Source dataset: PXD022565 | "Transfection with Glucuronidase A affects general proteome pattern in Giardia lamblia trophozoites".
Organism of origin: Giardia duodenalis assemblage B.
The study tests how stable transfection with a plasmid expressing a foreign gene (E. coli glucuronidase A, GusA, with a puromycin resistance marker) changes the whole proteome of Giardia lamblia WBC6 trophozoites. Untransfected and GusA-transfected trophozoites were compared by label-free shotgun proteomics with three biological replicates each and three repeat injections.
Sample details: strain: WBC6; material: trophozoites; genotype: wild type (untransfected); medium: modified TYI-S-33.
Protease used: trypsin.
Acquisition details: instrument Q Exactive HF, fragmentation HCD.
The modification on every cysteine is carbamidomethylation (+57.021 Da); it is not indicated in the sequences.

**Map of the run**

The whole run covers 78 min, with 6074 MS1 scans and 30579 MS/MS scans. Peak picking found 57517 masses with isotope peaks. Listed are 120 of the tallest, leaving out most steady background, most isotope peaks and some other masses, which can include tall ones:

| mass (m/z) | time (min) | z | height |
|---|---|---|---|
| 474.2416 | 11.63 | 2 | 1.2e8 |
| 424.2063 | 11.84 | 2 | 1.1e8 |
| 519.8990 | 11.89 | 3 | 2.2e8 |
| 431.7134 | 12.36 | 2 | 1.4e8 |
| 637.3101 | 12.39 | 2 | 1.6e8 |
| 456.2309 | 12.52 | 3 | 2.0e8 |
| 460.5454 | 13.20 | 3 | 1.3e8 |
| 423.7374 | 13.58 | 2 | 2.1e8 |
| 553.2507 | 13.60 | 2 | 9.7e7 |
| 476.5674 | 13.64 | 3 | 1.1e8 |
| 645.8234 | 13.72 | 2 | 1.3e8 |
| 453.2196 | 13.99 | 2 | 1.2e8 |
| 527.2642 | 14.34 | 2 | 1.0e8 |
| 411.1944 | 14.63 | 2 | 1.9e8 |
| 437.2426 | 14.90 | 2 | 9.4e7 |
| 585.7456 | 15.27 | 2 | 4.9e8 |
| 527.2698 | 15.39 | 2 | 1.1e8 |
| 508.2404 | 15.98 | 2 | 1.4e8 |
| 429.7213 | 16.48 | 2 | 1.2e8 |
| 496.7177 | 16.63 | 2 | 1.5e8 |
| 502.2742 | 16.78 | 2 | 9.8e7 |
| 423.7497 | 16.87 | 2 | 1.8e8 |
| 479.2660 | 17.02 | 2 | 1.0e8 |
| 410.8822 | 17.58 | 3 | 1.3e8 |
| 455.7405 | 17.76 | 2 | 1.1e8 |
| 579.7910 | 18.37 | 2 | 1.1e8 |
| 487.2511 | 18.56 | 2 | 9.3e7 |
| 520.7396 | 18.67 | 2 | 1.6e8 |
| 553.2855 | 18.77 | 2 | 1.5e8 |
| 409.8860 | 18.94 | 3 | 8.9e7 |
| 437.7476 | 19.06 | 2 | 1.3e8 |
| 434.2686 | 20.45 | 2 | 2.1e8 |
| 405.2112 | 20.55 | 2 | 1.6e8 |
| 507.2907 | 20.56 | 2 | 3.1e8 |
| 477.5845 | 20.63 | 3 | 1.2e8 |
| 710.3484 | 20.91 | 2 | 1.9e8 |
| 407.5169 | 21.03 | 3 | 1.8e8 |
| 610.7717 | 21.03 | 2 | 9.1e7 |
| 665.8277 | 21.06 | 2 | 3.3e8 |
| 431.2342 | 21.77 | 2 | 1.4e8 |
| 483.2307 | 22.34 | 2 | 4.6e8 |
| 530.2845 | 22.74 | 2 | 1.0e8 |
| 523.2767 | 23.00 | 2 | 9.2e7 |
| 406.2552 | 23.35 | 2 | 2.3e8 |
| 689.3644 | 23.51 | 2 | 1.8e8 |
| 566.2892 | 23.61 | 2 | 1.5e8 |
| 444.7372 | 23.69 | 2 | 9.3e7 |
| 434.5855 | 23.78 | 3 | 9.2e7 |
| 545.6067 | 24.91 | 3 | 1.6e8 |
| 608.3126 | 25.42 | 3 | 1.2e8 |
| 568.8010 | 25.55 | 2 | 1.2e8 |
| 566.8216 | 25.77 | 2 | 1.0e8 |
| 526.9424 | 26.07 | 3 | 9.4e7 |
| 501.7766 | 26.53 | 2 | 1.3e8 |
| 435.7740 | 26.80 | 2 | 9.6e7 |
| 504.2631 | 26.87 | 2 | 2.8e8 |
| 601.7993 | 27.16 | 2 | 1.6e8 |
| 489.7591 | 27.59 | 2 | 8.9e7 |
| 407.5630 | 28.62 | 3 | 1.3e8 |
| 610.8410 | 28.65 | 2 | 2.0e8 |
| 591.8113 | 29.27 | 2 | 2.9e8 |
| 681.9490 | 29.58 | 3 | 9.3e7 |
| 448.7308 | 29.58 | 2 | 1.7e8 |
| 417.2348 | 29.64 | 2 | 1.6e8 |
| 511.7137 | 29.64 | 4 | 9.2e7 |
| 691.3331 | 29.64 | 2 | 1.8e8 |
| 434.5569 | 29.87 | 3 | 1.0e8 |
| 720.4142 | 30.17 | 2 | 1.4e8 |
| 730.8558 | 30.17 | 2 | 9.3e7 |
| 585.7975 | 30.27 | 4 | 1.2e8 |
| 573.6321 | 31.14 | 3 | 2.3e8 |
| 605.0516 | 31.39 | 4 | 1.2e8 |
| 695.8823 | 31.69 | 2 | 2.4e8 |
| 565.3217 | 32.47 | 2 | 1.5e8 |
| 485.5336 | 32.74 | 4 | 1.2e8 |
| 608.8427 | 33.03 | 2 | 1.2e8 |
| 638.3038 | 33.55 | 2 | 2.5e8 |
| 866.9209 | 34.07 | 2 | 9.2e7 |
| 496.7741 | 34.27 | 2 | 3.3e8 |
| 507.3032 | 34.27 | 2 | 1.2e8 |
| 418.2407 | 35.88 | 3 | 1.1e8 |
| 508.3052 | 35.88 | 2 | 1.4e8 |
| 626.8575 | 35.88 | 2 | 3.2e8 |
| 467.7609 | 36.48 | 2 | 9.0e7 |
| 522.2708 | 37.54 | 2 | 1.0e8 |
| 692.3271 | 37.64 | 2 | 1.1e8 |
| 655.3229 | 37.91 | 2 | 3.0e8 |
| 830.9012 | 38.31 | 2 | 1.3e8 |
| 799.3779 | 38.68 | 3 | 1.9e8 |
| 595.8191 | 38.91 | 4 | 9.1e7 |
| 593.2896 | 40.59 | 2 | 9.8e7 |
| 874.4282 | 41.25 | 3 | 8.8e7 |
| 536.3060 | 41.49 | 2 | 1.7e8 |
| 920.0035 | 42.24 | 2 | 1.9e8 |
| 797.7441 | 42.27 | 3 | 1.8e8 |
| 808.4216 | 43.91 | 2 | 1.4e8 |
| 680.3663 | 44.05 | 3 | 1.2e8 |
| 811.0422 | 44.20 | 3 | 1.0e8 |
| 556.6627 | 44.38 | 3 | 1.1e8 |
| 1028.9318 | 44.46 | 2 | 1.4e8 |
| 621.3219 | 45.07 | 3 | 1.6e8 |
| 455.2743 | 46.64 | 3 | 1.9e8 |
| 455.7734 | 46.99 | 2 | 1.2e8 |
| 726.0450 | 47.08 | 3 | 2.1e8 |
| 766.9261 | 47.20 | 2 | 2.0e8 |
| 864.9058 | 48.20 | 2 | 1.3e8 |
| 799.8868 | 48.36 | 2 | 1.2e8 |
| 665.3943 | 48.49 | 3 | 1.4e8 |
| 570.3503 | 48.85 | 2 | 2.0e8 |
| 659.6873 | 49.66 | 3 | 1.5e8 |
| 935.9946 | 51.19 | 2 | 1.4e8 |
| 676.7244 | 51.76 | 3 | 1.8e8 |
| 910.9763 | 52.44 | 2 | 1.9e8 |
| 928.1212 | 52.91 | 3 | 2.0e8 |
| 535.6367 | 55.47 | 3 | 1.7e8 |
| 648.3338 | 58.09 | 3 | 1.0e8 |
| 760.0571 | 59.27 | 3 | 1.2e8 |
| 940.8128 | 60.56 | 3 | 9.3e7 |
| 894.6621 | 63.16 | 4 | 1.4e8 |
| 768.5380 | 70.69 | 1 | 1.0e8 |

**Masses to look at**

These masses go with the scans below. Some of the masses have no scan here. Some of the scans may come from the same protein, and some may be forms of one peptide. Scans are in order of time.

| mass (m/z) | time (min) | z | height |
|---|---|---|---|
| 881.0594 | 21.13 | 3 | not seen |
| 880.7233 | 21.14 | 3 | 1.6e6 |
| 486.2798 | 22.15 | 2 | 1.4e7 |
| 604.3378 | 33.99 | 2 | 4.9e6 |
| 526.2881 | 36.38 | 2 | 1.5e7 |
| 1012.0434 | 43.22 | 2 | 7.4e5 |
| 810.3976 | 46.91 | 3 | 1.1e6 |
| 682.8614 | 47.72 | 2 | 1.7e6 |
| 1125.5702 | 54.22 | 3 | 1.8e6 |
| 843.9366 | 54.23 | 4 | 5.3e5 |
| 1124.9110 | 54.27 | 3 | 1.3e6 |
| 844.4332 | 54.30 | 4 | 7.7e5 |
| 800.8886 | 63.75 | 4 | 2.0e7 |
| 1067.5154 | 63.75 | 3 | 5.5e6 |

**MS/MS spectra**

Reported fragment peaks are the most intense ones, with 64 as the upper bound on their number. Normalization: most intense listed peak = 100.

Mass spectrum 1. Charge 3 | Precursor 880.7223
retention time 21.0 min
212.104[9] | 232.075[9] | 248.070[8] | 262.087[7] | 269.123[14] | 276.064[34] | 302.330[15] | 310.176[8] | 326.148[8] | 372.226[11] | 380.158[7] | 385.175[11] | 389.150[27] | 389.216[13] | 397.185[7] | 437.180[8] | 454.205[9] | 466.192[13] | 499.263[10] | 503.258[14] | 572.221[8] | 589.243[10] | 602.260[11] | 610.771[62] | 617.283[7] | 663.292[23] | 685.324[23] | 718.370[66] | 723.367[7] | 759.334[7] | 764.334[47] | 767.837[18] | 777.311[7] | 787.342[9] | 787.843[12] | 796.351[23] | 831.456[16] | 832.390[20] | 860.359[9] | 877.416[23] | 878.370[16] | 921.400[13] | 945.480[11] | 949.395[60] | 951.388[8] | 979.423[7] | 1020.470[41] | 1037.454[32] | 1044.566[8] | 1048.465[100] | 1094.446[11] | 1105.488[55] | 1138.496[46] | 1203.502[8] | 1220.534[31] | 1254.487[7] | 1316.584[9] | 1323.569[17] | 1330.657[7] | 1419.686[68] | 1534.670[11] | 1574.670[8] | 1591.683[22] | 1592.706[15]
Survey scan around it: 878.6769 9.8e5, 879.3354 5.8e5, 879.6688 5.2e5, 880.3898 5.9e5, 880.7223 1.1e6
Rank 1: RAGCATCTAVGPNGQTCLTCNGGQK isolated at M+1 [0.99]
Peak labels:
* 212.104 = PN internal
* 232.075 = CA internal
* 262.087 = TC internal
* 269.123 = GPN internal
* 326.148 = GPNG internal
* 380.158 = b7-18^2+
* 389.216 = y4
* 397.185 = PNGQ internal
* 466.192 = b9-18^2+
* 503.258 = y5
* 617.283 = b6
* 663.292 = y6
* 759.334 = y14-17^2+
* 764.334 = y7
* 767.837 = y14^2+
* 777.311 = b7
* 787.342 = y15-18^2+
* 787.843 = y15-17^2+
* 796.351 = y15^2+
* 860.359 = b8-18
* 877.416 = y8
* 878.370 = b8
* 921.400 = a9
* 949.395 = b9
* 1020.470 = a10
* 1037.454 = y9
* 1048.465 = b10
* 1105.488 = b11
* 1138.496 = y10
* 1316.584 = b13
* 1323.569 = y12
* 1534.670 = y14
* 1574.670 = y15-17
* 1591.683 = y15

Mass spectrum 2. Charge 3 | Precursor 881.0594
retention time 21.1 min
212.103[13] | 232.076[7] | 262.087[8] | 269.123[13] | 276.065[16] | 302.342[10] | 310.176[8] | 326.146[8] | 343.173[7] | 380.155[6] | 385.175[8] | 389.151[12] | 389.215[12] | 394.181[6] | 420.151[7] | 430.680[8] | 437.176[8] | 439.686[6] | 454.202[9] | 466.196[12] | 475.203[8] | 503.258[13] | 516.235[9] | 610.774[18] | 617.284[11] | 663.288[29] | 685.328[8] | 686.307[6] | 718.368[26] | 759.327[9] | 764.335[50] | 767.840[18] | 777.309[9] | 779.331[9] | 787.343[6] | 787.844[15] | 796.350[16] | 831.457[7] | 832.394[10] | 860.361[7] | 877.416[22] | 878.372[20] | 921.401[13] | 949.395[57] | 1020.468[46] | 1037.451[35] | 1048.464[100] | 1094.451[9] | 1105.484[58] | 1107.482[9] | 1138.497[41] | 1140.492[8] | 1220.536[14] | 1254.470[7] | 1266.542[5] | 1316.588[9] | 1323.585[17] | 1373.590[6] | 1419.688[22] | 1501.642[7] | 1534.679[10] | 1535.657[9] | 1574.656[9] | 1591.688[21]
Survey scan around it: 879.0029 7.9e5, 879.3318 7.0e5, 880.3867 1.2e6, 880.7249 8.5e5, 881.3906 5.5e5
Rank 1: RAGCATCTAVGPNGQTCLTCNGGQK isolated at M+2 [0.99]
Peak labels:
* 212.103 = PN internal
* 232.076 = CA internal
* 262.087 = TC internal
* 269.123 = GPN internal
* 326.146 = GPNG internal
* 380.155 = b7-18^2+
* 389.215 = y4
* 430.680 = b8-18^2+
* 439.686 = b8^2+
* 466.196 = b9-18^2+
* 475.203 = b9^2+
* 503.258 = y5
* 516.235 = b5
* 617.284 = b6
* 663.288 = y6
* 759.327 = y14-17^2+
* 764.335 = y7
* 767.840 = y14^2+
* 777.309 = b7
* 787.343 = y15-18^2+
* 787.844 = y15-17^2+
* 796.350 = y15^2+
* 860.361 = b8-18
* 877.416 = y8
* 878.372 = b8
* 921.401 = a9
* 949.395 = b9
* 1020.468 = a10
* 1037.451 = y9
* 1048.464 = b10
* 1105.484 = b11
* 1138.497 = y10
* 1266.542 = y11
* 1316.588 = b13
* 1323.585 = y12
* 1373.590 = b14
* 1501.642 = b15
* 1534.679 = y14
* 1574.656 = y15-17
* 1591.688 = y15

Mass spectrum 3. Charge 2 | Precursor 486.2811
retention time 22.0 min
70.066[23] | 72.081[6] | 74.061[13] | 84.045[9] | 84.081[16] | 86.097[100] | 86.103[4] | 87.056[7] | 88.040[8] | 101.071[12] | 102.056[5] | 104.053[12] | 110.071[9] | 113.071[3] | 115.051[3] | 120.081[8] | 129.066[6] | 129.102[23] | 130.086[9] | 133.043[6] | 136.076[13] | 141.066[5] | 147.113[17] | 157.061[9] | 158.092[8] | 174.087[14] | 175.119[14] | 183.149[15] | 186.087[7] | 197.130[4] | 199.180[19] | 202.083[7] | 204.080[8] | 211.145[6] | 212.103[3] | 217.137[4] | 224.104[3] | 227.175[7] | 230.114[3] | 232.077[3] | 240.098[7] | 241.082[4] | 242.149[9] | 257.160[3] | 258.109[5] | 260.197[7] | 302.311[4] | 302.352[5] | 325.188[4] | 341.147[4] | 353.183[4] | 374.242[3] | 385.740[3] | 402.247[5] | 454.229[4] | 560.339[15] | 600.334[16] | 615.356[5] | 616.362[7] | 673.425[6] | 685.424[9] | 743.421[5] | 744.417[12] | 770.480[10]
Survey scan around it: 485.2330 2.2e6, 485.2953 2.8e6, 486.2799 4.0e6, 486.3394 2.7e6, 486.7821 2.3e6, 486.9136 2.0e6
Rank 1: NSPITAQIK [0.99]
Peak labels:
* 70.066 = imm(P)
* 74.061 = imm(T)
* 84.045 = imm(Q-17)
* 84.081 = imm(K-17)
* 86.097 = imm(L/I)
* 87.056 = a1
* 101.071 = imm(Q)
* 129.102 = y1-18
* 130.086 = y1-17
* 147.113 = y1
* 174.087 = a2
* 202.083 = b2
* 260.197 = y2
* 385.740 = y7^2+
* 560.339 = y5
* 673.425 = y6
* 770.480 = y7

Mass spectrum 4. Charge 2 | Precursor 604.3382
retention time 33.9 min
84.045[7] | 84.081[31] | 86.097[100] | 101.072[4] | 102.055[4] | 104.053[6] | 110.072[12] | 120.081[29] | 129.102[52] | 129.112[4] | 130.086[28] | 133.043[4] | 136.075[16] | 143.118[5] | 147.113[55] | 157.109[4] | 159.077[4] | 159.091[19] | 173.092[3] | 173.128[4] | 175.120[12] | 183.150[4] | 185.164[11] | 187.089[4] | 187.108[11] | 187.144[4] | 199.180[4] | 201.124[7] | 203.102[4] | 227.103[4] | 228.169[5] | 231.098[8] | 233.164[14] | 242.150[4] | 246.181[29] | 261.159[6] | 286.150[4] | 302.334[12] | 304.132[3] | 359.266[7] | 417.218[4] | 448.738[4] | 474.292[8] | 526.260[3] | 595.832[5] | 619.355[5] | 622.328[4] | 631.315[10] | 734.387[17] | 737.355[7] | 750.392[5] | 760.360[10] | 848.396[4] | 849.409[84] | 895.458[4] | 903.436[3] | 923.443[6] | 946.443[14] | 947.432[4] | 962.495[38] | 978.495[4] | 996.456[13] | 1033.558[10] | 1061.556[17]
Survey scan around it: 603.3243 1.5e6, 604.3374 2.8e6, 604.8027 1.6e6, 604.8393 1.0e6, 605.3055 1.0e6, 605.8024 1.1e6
Rank 1: RFTTLDDIVK [0.99]
Peak labels:
* 84.081 = imm(K-17)
* 86.097 = imm(L/I)
* 120.081 = imm(F)
* 129.102 = y1-18
* 129.112 = a1
* 130.086 = y1-17
* 147.113 = y1
* 203.102 = TT internal
* 228.169 = y2-18
* 246.181 = y2
* 359.266 = y3
* 474.292 = y4
* 619.355 = b5
* 734.387 = b6
* 849.409 = b7
* 962.495 = b8
* 1033.558 = y9-18
* 1061.556 = b9

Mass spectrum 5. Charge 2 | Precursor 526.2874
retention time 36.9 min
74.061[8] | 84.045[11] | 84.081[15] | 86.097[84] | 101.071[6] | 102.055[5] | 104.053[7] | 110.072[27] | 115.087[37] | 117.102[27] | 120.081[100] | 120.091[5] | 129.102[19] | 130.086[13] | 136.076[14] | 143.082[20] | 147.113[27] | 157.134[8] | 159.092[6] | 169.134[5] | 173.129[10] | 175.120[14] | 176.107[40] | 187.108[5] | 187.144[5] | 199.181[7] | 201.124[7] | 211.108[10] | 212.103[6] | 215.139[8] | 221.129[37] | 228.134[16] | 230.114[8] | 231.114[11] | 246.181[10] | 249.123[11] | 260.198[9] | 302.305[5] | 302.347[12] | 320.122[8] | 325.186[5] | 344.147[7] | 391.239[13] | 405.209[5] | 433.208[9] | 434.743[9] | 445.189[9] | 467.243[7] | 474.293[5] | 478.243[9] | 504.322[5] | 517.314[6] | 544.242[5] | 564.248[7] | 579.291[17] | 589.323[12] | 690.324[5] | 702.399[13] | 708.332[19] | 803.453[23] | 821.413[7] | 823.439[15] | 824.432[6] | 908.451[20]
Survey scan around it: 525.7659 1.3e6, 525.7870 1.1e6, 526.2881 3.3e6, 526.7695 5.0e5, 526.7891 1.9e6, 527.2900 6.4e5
Against scan 4, this peptide measures about 156.10 Da lighter. Shared peaks include that scan's y1, y2 and y4.
Rank 1: FTTLDDIVK [0.99]
Peak labels:
* 74.061 = imm(T)
* 84.081 = imm(K-17)
* 86.097 = imm(L/I)
* 120.081 = imm(F)
* 129.102 = y1-18
* 130.086 = y1-17
* 147.113 = y1
* 221.129 = a2
* 231.114 = b2-18
* 246.181 = y2
* 249.123 = b2
* 344.147 = LDD internal
* 445.189 = TLDD internal
* 474.293 = y4
* 589.323 = y5
* 702.399 = y6
* 803.453 = y7

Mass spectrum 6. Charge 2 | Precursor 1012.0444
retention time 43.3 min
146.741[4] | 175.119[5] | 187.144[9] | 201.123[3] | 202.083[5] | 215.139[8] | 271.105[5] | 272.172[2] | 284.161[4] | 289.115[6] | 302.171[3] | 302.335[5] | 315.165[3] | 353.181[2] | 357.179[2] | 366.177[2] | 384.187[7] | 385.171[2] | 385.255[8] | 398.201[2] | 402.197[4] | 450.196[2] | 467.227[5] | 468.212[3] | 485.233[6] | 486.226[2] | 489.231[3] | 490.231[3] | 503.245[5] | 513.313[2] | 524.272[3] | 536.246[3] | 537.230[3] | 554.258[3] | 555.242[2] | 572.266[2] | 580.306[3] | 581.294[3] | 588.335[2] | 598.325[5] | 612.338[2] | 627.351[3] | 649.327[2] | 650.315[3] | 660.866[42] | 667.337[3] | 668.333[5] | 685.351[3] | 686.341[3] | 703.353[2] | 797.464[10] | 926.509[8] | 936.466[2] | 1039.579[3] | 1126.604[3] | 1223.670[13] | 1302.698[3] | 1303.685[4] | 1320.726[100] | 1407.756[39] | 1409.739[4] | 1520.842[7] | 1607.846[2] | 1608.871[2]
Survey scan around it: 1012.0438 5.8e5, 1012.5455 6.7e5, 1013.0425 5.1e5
Rank 1: TISNSLSPPSLEGLNQPIR [0.99]
Peak labels:
* 175.119 = y1
* 187.144 = a2
* 201.123 = IS internal
* 202.083 = SN internal
* 215.139 = b2
* 271.105 = SNS-18 internal
* 284.161 = b3-18
* 289.115 = SNS internal
* 302.171 = b3
* 315.165 = ISN internal
* 385.255 = y3
* 398.201 = b4-18
* 402.197 = ISNS internal
* 485.233 = b5-18
* 503.245 = b5
* 513.313 = y4
* 524.272 = PPSLE internal
* 581.294 = PPSLEG internal
* 598.325 = b6-18
* 612.338 = y11^2+
* 627.351 = y5
* 660.866 = y12^2+
* 685.351 = b7-18
* 686.341 = b7-17
* 703.353 = b7
* 797.464 = y7
* 926.509 = y8
* 1039.579 = y9
* 1223.670 = y11
* 1302.698 = y12-18
* 1303.685 = y12-17
* 1320.726 = y12
* 1407.756 = y13
* 1520.842 = y14

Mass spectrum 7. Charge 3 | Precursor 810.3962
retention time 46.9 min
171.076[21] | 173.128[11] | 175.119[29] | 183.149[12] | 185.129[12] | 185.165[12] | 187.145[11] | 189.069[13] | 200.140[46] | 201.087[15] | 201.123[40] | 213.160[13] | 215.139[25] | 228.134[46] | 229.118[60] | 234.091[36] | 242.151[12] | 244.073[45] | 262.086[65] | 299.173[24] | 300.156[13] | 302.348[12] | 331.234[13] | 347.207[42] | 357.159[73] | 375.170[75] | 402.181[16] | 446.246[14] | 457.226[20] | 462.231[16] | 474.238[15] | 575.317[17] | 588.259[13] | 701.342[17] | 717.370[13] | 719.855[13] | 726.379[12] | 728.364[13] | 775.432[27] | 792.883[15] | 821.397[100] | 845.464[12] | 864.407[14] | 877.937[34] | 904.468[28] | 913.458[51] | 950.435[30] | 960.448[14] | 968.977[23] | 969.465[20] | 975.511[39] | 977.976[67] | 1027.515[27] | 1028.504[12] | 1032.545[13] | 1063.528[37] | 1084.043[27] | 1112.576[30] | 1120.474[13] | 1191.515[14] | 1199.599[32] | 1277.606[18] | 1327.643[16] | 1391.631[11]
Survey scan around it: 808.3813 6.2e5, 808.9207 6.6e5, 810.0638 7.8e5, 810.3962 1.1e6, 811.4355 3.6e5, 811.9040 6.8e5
Rank 1: CTLVEALGEQQSHAESILDATR isolated at M+1 [0.99]
Peak labels:
* 173.128 = SI-28 internal
* 175.119 = y1
* 185.129 = AL internal
* 185.165 = LV-28 internal
* 187.145 = TL-28 internal
* 201.087 = EA internal
* 201.123 = SI internal
* 213.160 = LV internal
* 215.139 = TL internal
* 229.118 = VE internal
* 234.091 = a2
* 242.151 = ALG internal
* 244.073 = b2-18
* 262.086 = b2
* 300.156 = VEA internal
* 347.207 = y3
* 357.159 = b3-18
* 375.170 = b3
* 446.246 = a4
* 462.231 = y4
* 474.238 = b4
* 575.317 = y5
* 719.855 = y13-17^2+
* 728.364 = y13^2+
* 775.432 = y7
* 792.883 = y14^2+
* 821.397 = y15^2+
* 877.937 = y16^2+
* 904.468 = y8
* 913.458 = y17^2+
* 968.977 = y18-18^2+
* 969.465 = y18-17^2+
* 975.511 = y9
* 977.976 = y18^2+
* 1027.515 = y19^2+
* 1084.043 = y20^2+
* 1112.576 = y10
* 1199.599 = y11

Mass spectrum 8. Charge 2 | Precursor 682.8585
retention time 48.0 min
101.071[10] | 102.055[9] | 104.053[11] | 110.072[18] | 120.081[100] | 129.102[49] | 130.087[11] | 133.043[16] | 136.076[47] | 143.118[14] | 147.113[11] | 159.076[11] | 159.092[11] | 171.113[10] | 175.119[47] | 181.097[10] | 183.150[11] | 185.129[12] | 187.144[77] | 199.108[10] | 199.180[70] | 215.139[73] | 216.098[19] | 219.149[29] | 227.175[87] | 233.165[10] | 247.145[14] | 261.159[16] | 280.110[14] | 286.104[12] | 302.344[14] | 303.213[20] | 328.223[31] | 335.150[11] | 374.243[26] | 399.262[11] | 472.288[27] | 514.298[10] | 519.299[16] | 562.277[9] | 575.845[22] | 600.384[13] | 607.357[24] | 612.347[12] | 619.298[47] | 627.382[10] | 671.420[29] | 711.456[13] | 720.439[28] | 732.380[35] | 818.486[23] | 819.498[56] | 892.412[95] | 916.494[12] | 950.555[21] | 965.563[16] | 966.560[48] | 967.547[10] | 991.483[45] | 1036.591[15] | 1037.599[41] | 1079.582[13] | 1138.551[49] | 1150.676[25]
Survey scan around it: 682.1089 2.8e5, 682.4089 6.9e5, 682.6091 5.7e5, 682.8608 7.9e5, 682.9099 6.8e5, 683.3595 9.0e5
Rank 1: ILFVCLGNICR [0.90]
Peak labels:
* 120.081 = imm(F)
* 133.043 = imm(C(cam))
* 175.119 = y1
* 199.180 = a2
* 227.175 = b2
* 335.150 = y2
* 374.243 = b3
* 562.277 = y4
* 619.298 = y5
* 732.380 = y6
* 892.412 = y7
* 991.483 = y8
* 1138.551 = y9
Looks chimeric with: TLLAFFAKPSLR, 2+, precursor 682.41. Ions: b2 215.139, b3 328.223, b4 399.262, y4 472.288, y5 600.384, y6 671.420, y7 818.486, y8 965.563, y9 1036.591

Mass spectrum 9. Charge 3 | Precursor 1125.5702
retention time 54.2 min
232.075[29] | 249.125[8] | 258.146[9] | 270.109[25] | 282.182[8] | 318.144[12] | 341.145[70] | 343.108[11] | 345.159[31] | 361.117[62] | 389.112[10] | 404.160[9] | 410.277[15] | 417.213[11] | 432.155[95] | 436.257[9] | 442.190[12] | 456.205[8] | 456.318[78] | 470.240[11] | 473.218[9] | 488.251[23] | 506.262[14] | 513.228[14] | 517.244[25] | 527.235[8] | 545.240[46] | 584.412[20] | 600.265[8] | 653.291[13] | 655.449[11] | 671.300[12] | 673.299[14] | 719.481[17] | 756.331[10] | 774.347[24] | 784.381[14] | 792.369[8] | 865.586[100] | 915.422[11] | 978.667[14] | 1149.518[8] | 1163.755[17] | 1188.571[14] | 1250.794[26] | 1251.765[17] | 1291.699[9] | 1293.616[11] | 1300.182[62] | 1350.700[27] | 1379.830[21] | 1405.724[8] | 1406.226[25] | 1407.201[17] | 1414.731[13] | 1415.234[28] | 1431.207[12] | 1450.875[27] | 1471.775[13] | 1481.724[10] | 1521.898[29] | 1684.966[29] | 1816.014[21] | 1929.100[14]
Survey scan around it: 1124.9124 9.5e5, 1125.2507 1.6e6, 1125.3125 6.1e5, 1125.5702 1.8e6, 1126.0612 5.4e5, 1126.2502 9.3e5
Rank 1: AECAIQTPDTQASALMYAAESGQIPLAKPLVK isolated at M+2 [0.70]; else AECAIQTPDTQ[Deamidated]ASALMYAAESGQIPLAKPLVK isolated at M+1 [0.20]
The extra dalton could be deamidation or an isotope peak.
Peak labels (best match):
* 232.075 = CA internal
* 282.182 = PLA internal
* 343.108 = b3-18
* 345.159 = CAI internal
* 361.117 = b3
* 404.160 = a4
* 410.277 = PLAK internal
* 432.155 = b4
* 456.318 = y4
* 473.218 = CAIQ internal
* 513.228 = PDTQA internal
* 517.244 = a5
* 527.235 = b5-18
* 545.240 = b5
* 584.412 = y5
* 600.265 = PDTQAS internal
* 655.449 = y6
* 673.299 = b6
* 756.331 = b7-18
* 774.347 = b7
* 865.586 = y8
* 978.667 = y9
* 1163.755 = y11
* 1250.794 = y12
* 1291.699 = y25-17^2+
* 1300.182 = y25^2+
* 1350.700 = y26^2+
* 1379.830 = y13
* 1405.724 = y27-18^2+
* 1406.226 = y27-17^2+
* 1414.731 = y27^2+
* 1415.234 = y27^2+ isotope
* 1450.875 = y14
* 1521.898 = y15
* 1684.966 = y16
* 1816.014 = y17
* 1929.100 = y18

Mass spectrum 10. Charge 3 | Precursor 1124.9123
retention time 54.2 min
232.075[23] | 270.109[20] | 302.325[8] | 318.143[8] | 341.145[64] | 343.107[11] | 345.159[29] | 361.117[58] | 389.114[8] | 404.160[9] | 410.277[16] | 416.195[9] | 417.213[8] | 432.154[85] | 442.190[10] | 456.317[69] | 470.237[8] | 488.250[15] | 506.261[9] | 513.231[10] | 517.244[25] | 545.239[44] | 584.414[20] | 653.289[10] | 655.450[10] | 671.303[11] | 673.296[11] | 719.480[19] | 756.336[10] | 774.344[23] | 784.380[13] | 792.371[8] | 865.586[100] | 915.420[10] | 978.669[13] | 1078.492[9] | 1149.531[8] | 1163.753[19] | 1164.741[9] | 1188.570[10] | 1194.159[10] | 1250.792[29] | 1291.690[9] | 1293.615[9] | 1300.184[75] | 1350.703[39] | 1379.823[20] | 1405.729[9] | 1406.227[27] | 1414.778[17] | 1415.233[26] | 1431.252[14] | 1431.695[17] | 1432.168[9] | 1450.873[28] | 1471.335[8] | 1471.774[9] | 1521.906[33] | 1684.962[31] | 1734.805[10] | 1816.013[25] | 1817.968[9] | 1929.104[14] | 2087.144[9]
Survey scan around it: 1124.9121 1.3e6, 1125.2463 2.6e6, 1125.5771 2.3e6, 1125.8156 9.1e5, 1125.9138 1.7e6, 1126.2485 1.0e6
Rank 1: AECAIQTPDTQASALMYAAESGQIPLAKPLVK [0.98]
Peak labels:
* 232.075 = CA internal
* 343.107 = b3-18
* 345.159 = CAI internal
* 361.117 = b3
* 404.160 = a4
* 410.277 = PLAK internal
* 432.154 = b4
* 442.190 = QTPD internal
* 456.317 = y4
* 513.231 = PDTQA internal
* 517.244 = a5
* 545.239 = b5
* 584.414 = y5
* 655.450 = y6
* 673.296 = b6
* 756.336 = b7-18
* 774.344 = b7
* 865.586 = y8
* 978.669 = y9
* 1163.753 = y11
* 1194.159 = y23^2+
* 1250.792 = y12
* 1291.690 = y25-17^2+
* 1300.184 = y25^2+
* 1350.703 = y26^2+
* 1379.823 = y13
* 1405.729 = y27-18^2+
* 1406.227 = y27-17^2+
* 1450.873 = y14
* 1521.906 = y15
* 1684.962 = y16
* 1816.013 = y17
* 1929.104 = y18
* 2087.144 = y20

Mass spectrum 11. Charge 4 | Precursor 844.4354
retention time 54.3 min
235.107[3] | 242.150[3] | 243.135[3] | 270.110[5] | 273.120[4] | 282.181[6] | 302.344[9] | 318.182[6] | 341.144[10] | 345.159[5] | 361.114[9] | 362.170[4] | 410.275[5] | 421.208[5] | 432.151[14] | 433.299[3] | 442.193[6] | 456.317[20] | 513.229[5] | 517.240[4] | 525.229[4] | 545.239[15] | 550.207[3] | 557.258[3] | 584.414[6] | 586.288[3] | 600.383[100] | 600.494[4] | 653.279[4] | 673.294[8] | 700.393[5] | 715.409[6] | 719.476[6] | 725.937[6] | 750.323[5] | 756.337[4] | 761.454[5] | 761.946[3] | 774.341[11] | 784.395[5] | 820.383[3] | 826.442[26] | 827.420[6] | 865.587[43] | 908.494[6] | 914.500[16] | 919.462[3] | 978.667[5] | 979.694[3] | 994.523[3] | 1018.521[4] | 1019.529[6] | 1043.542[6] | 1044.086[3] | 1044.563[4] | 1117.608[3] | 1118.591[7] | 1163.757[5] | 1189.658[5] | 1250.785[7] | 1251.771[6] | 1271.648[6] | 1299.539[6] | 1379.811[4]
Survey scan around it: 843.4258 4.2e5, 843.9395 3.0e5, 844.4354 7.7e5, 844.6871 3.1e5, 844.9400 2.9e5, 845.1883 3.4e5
Rank 1: AECAIQTPDTQASALMYAAESGQIPLAKPLVK isolated at M+2 [0.98]
Peak labels:
* 273.120 = SGQ internal
* 282.181 = PLA internal
* 345.159 = CAI internal
* 361.114 = b3
* 410.275 = PLAK internal
* 432.151 = b4
* 433.299 = y8^2+
* 442.193 = QTPD internal
* 456.317 = y4
* 513.229 = PDTQA internal
* 517.240 = a5
* 545.239 = b5
* 584.414 = y5
* 673.294 = b6
* 725.937 = y14^2+
* 756.337 = b7-18
* 761.454 = y15^2+
* 774.341 = b7
* 865.587 = y8
* 908.494 = y17^2+
* 978.667 = y9
* 1044.086 = y20^2+
* 1163.757 = y11
* 1250.785 = y12
* 1379.811 = y13

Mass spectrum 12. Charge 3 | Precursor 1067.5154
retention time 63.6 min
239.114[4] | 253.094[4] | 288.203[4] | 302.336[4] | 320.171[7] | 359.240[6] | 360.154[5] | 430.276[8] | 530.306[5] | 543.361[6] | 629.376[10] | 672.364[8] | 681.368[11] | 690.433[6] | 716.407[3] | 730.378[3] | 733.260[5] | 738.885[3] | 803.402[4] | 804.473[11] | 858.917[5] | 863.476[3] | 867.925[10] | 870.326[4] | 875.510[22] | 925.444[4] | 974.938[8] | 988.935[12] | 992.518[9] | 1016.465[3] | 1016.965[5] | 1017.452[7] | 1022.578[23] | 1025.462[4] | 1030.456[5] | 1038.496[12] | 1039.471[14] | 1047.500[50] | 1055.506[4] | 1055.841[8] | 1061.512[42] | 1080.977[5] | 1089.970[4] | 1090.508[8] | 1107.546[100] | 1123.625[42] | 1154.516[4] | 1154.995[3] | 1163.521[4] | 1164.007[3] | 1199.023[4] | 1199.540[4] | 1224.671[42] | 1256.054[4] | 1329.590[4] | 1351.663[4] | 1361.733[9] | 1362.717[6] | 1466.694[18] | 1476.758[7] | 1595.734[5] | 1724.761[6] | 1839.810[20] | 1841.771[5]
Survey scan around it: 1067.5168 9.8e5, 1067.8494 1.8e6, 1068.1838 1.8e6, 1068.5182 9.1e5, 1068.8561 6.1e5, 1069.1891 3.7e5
Rank 1: RYPIVSFEDPFDEEDHTTFANFLAALR [0.99]
Peak labels:
* 239.114 = HT internal
* 253.094 = DH internal
* 288.203 = y2
* 320.171 = b2
* 359.240 = y3
* 360.154 = DPF internal
* 430.276 = y4
* 530.306 = b4
* 543.361 = y5
* 629.376 = b5
* 672.364 = y12-18^2+
* 681.368 = y12^2+
* 690.433 = y6
* 716.407 = b6
* 738.885 = y13^2+
* 803.402 = y14^2+
* 804.473 = y7
* 858.917 = y15-18^2+
* 863.476 = b7
* 867.925 = y15^2+
* 875.510 = y8
* 925.444 = y16^2+
* 988.935 = b16^2+
* 992.518 = b8
* 1022.578 = y9
* 1030.456 = b17-18^2+
* 1038.496 = y18-18^2+
* 1047.500 = y18^2+
* 1061.512 = precursor-18^3+
* 1080.977 = b18-18^2+
* 1107.546 = b9
* 1123.625 = y10
* 1154.516 = b19-18^2+
* 1154.995 = b19-17^2+
* 1163.521 = b19^2+
* 1224.671 = y11
* 1256.054 = b21^2+
* 1329.590 = b22^2+
* 1351.663 = b11
* 1361.733 = y12
* 1466.694 = b12
* 1476.758 = y13
* 1595.734 = b13
* 1839.810 = b15

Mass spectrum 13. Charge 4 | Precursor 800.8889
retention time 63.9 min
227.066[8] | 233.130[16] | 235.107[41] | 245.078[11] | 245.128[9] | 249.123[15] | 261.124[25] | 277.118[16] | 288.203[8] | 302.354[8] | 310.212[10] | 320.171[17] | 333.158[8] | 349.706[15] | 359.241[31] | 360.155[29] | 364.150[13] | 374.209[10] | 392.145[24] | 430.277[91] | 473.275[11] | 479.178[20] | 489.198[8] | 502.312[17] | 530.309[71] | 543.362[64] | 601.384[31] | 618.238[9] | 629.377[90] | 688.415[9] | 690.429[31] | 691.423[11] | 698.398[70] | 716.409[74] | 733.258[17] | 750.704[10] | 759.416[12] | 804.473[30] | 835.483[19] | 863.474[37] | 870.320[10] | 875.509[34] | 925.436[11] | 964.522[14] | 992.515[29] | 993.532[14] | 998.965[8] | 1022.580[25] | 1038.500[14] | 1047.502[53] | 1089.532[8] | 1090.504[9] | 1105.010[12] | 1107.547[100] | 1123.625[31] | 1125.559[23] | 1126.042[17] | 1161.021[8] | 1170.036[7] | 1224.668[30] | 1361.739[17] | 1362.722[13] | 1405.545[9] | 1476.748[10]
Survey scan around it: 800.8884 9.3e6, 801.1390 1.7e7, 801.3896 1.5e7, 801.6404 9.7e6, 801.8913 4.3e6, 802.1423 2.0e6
Same neutral mass as scan 12, in a different charge state and at about the same time. The peaks in common include that scan's y8, y9, y10, y11, y12, y13, y16^2+ and y18^2+.
Rank 1: RYPIVSFEDPFDEEDHTTFANFLAALR [0.99]
Peak labels:
* 227.066 = ED-18 internal
* 233.130 = YP-28 internal
* 235.107 = SF internal
* 245.078 = ED internal
* 245.128 = PF internal
* 249.123 = TF internal
* 261.124 = YP internal
* 277.118 = FE internal
* 288.203 = y2
* 310.212 = PIV internal
* 320.171 = b2
* 333.158 = FAN internal
* 349.706 = b6-18^2+
* 359.241 = y3
* 360.155 = DPF internal
* 364.150 = SFE internal
* 374.209 = YPI internal
* 392.145 = FED internal
* 430.277 = y4
* 473.275 = YPIV internal
* 479.178 = SFED internal
* 489.198 = FEDP internal
* 502.312 = a4
* 530.309 = b4
* 543.362 = y5
* 601.384 = a5
* 618.238 = PFDEE internal
* 629.377 = b5
* 688.415 = a6
* 690.429 = y6
* 698.398 = b6-18
* 716.409 = b6
* 804.473 = y7
* 835.483 = a7
* 863.474 = b7
* 875.509 = y8
* 925.436 = y16^2+
* 964.522 = a8
* 992.515 = b8
* 998.965 = y17^2+
* 1022.580 = y9
* 1038.500 = y18-18^2+
* 1047.502 = y18^2+
* 1089.532 = b9-18
* 1105.010 = y19^2+
* 1107.547 = b9
* 1123.625 = y10
* 1161.021 = y20-17^2+
* 1224.668 = y11
* 1361.739 = y12
* 1476.748 = y13

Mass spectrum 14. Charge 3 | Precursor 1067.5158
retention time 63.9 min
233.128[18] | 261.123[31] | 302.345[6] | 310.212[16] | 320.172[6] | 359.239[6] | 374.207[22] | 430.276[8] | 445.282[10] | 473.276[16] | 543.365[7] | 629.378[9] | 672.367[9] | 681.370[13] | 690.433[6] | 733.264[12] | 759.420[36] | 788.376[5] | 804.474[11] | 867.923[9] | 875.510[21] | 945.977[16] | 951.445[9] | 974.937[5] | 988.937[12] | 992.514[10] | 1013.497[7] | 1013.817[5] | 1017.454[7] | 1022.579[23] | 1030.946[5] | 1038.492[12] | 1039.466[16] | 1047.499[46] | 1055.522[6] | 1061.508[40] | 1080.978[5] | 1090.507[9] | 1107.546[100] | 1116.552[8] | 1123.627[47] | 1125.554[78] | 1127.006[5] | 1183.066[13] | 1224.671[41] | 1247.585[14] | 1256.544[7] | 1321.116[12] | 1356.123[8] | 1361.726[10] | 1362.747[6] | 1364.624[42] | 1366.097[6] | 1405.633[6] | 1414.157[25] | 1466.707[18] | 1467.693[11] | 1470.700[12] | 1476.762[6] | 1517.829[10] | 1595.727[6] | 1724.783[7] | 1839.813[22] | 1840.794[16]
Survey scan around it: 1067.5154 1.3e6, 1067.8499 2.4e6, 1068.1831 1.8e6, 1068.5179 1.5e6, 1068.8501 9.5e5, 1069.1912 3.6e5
The same neutral mass as scan 13, at another charge and at about the same time. The peaks in common include scan 13's y7, y8, y9, y10, y11, y12, y13 and y18^2+.
Rank 1: RYPIVSFEDPFDEEDHTTFANFLAALR [0.99]
Peak labels:
* 233.128 = YP-28 internal
* 261.123 = YP internal
* 310.212 = PIV internal
* 320.172 = b2
* 359.239 = y3
* 374.207 = YPI internal
* 430.276 = y4
* 473.276 = YPIV internal
* 543.365 = y5
* 629.378 = b5
* 672.367 = y12-18^2+
* 681.370 = y12^2+
* 690.433 = y6
* 733.264 = PFDEED internal
* 804.474 = y7
* 867.923 = y15^2+
* 875.510 = y8
* 988.937 = b16^2+
* 992.514 = b8
* 1022.579 = y9
* 1030.946 = b17-17^2+
* 1038.492 = y18-18^2+
* 1039.466 = b17^2+
* 1047.499 = y18^2+
* 1061.508 = precursor-18^3+
* 1080.978 = b18-18^2+
* 1090.507 = b9-17
* 1107.546 = b9
* 1123.627 = y10
* 1224.671 = y11
* 1361.726 = y12
* 1466.707 = b12
* 1476.762 = y13
* 1595.727 = b13
* 1724.783 = b14
* 1839.813 = b15

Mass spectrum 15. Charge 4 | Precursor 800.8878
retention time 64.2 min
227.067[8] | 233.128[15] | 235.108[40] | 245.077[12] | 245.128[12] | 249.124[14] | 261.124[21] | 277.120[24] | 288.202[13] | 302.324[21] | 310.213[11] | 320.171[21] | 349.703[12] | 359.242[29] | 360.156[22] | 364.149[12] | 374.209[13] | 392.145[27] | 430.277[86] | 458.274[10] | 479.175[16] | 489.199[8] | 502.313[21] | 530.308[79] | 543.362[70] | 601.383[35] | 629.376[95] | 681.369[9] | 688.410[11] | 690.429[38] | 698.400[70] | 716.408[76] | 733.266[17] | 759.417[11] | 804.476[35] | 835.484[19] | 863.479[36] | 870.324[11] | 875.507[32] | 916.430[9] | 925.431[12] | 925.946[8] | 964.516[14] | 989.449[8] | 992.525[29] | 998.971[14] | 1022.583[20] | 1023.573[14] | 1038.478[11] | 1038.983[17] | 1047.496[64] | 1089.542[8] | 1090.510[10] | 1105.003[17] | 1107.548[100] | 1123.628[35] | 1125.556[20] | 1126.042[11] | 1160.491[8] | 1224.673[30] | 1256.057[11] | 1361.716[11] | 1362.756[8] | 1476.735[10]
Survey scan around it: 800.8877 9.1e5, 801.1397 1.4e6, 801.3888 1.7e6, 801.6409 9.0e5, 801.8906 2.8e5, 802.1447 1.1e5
The same neutral mass as scan 12, in a different charge state. Shared peaks include scan 12's y8, y9, y10, y11, y12, y12^2+, y16^2+ and y18^2+.
Rank 1: RYPIVSFEDPFDEEDHTTFANFLAALR [0.99]
Peak labels:
* 227.067 = ED-18 internal
* 233.128 = YP-28 internal
* 235.108 = SF internal
* 245.077 = ED internal
* 245.128 = PF internal
* 249.124 = TF internal
* 261.124 = YP internal
* 277.120 = FE internal
* 288.202 = y2
* 310.213 = PIV internal
* 320.171 = b2
* 349.703 = b6-18^2+
* 359.242 = y3
* 360.156 = DPF internal
* 364.149 = SFE internal
* 374.209 = YPI internal
* 392.145 = FED internal
* 430.277 = y4
* 479.175 = SFED internal
* 489.199 = FEDP internal
* 502.313 = a4
* 530.308 = b4
* 543.362 = y5
* 601.383 = a5
* 629.376 = b5
* 681.369 = y12^2+
* 688.410 = a6
* 690.429 = y6
* 698.400 = b6-18
* 716.408 = b6
* 733.266 = PFDEED internal
* 804.476 = y7
* 835.484 = a7
* 863.479 = b7
* 875.507 = y8
* 916.430 = y16-18^2+
* 925.431 = y16^2+
* 992.525 = b8
* 998.971 = y17^2+
* 1022.583 = y9
* 1038.983 = y18-17^2+
* 1047.496 = y18^2+
* 1089.542 = b9-18
* 1090.510 = b9-17
* 1105.003 = y19^2+
* 1107.548 = b9
* 1123.628 = y10
* 1224.673 = y11
* 1256.057 = b21^2+
* 1361.716 = y12

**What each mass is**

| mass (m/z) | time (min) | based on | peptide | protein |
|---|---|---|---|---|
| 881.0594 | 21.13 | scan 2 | RAGCATCTAVGPNGQTCLTCNGGQK isolated at M+2 | - |
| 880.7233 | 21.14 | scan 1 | RAGCATCTAVGPNGQTCLTCNGGQK isolated at M+1 | - |
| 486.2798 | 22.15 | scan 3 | NSPITAQIK | - |
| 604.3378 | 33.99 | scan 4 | RFTTLDDIVK | Uncharacterized protein (A0A132NZW6) |
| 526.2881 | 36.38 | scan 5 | FTTLDDIVK | Uncharacterized protein (A0A132NZW6) |
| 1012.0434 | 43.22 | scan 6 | TISNSLSPPSLEGLNQPIR | - |
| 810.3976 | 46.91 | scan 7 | CTLVEALGEQQSHAESILDATR isolated at M+1 | - |
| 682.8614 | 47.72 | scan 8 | ILFVCLGNICR | - |
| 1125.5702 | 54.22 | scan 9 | AECAIQTPDTQASALMYAAESGQIPLAKPLVK isolated at M+2 (uncertain) | - |
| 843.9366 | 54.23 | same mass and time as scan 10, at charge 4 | AECAIQTPDTQASALMYAAESGQIPLAKPLVK | - |
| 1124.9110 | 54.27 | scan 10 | AECAIQTPDTQASALMYAAESGQIPLAKPLVK | - |
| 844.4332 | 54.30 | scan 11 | AECAIQTPDTQASALMYAAESGQIPLAKPLVK isolated at M+2 | - |
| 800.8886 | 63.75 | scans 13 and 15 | RYPIVSFEDPFDEEDHTTFANFLAALR | - |
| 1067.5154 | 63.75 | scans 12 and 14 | RYPIVSFEDPFDEEDHTTFANFLAALR | - |

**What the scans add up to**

- Scans 4 and 5: 2 peptides of Uncharacterized protein (QR46_0324, A0A132NZW6). These scans cover residues 32-41 of its 164 residues.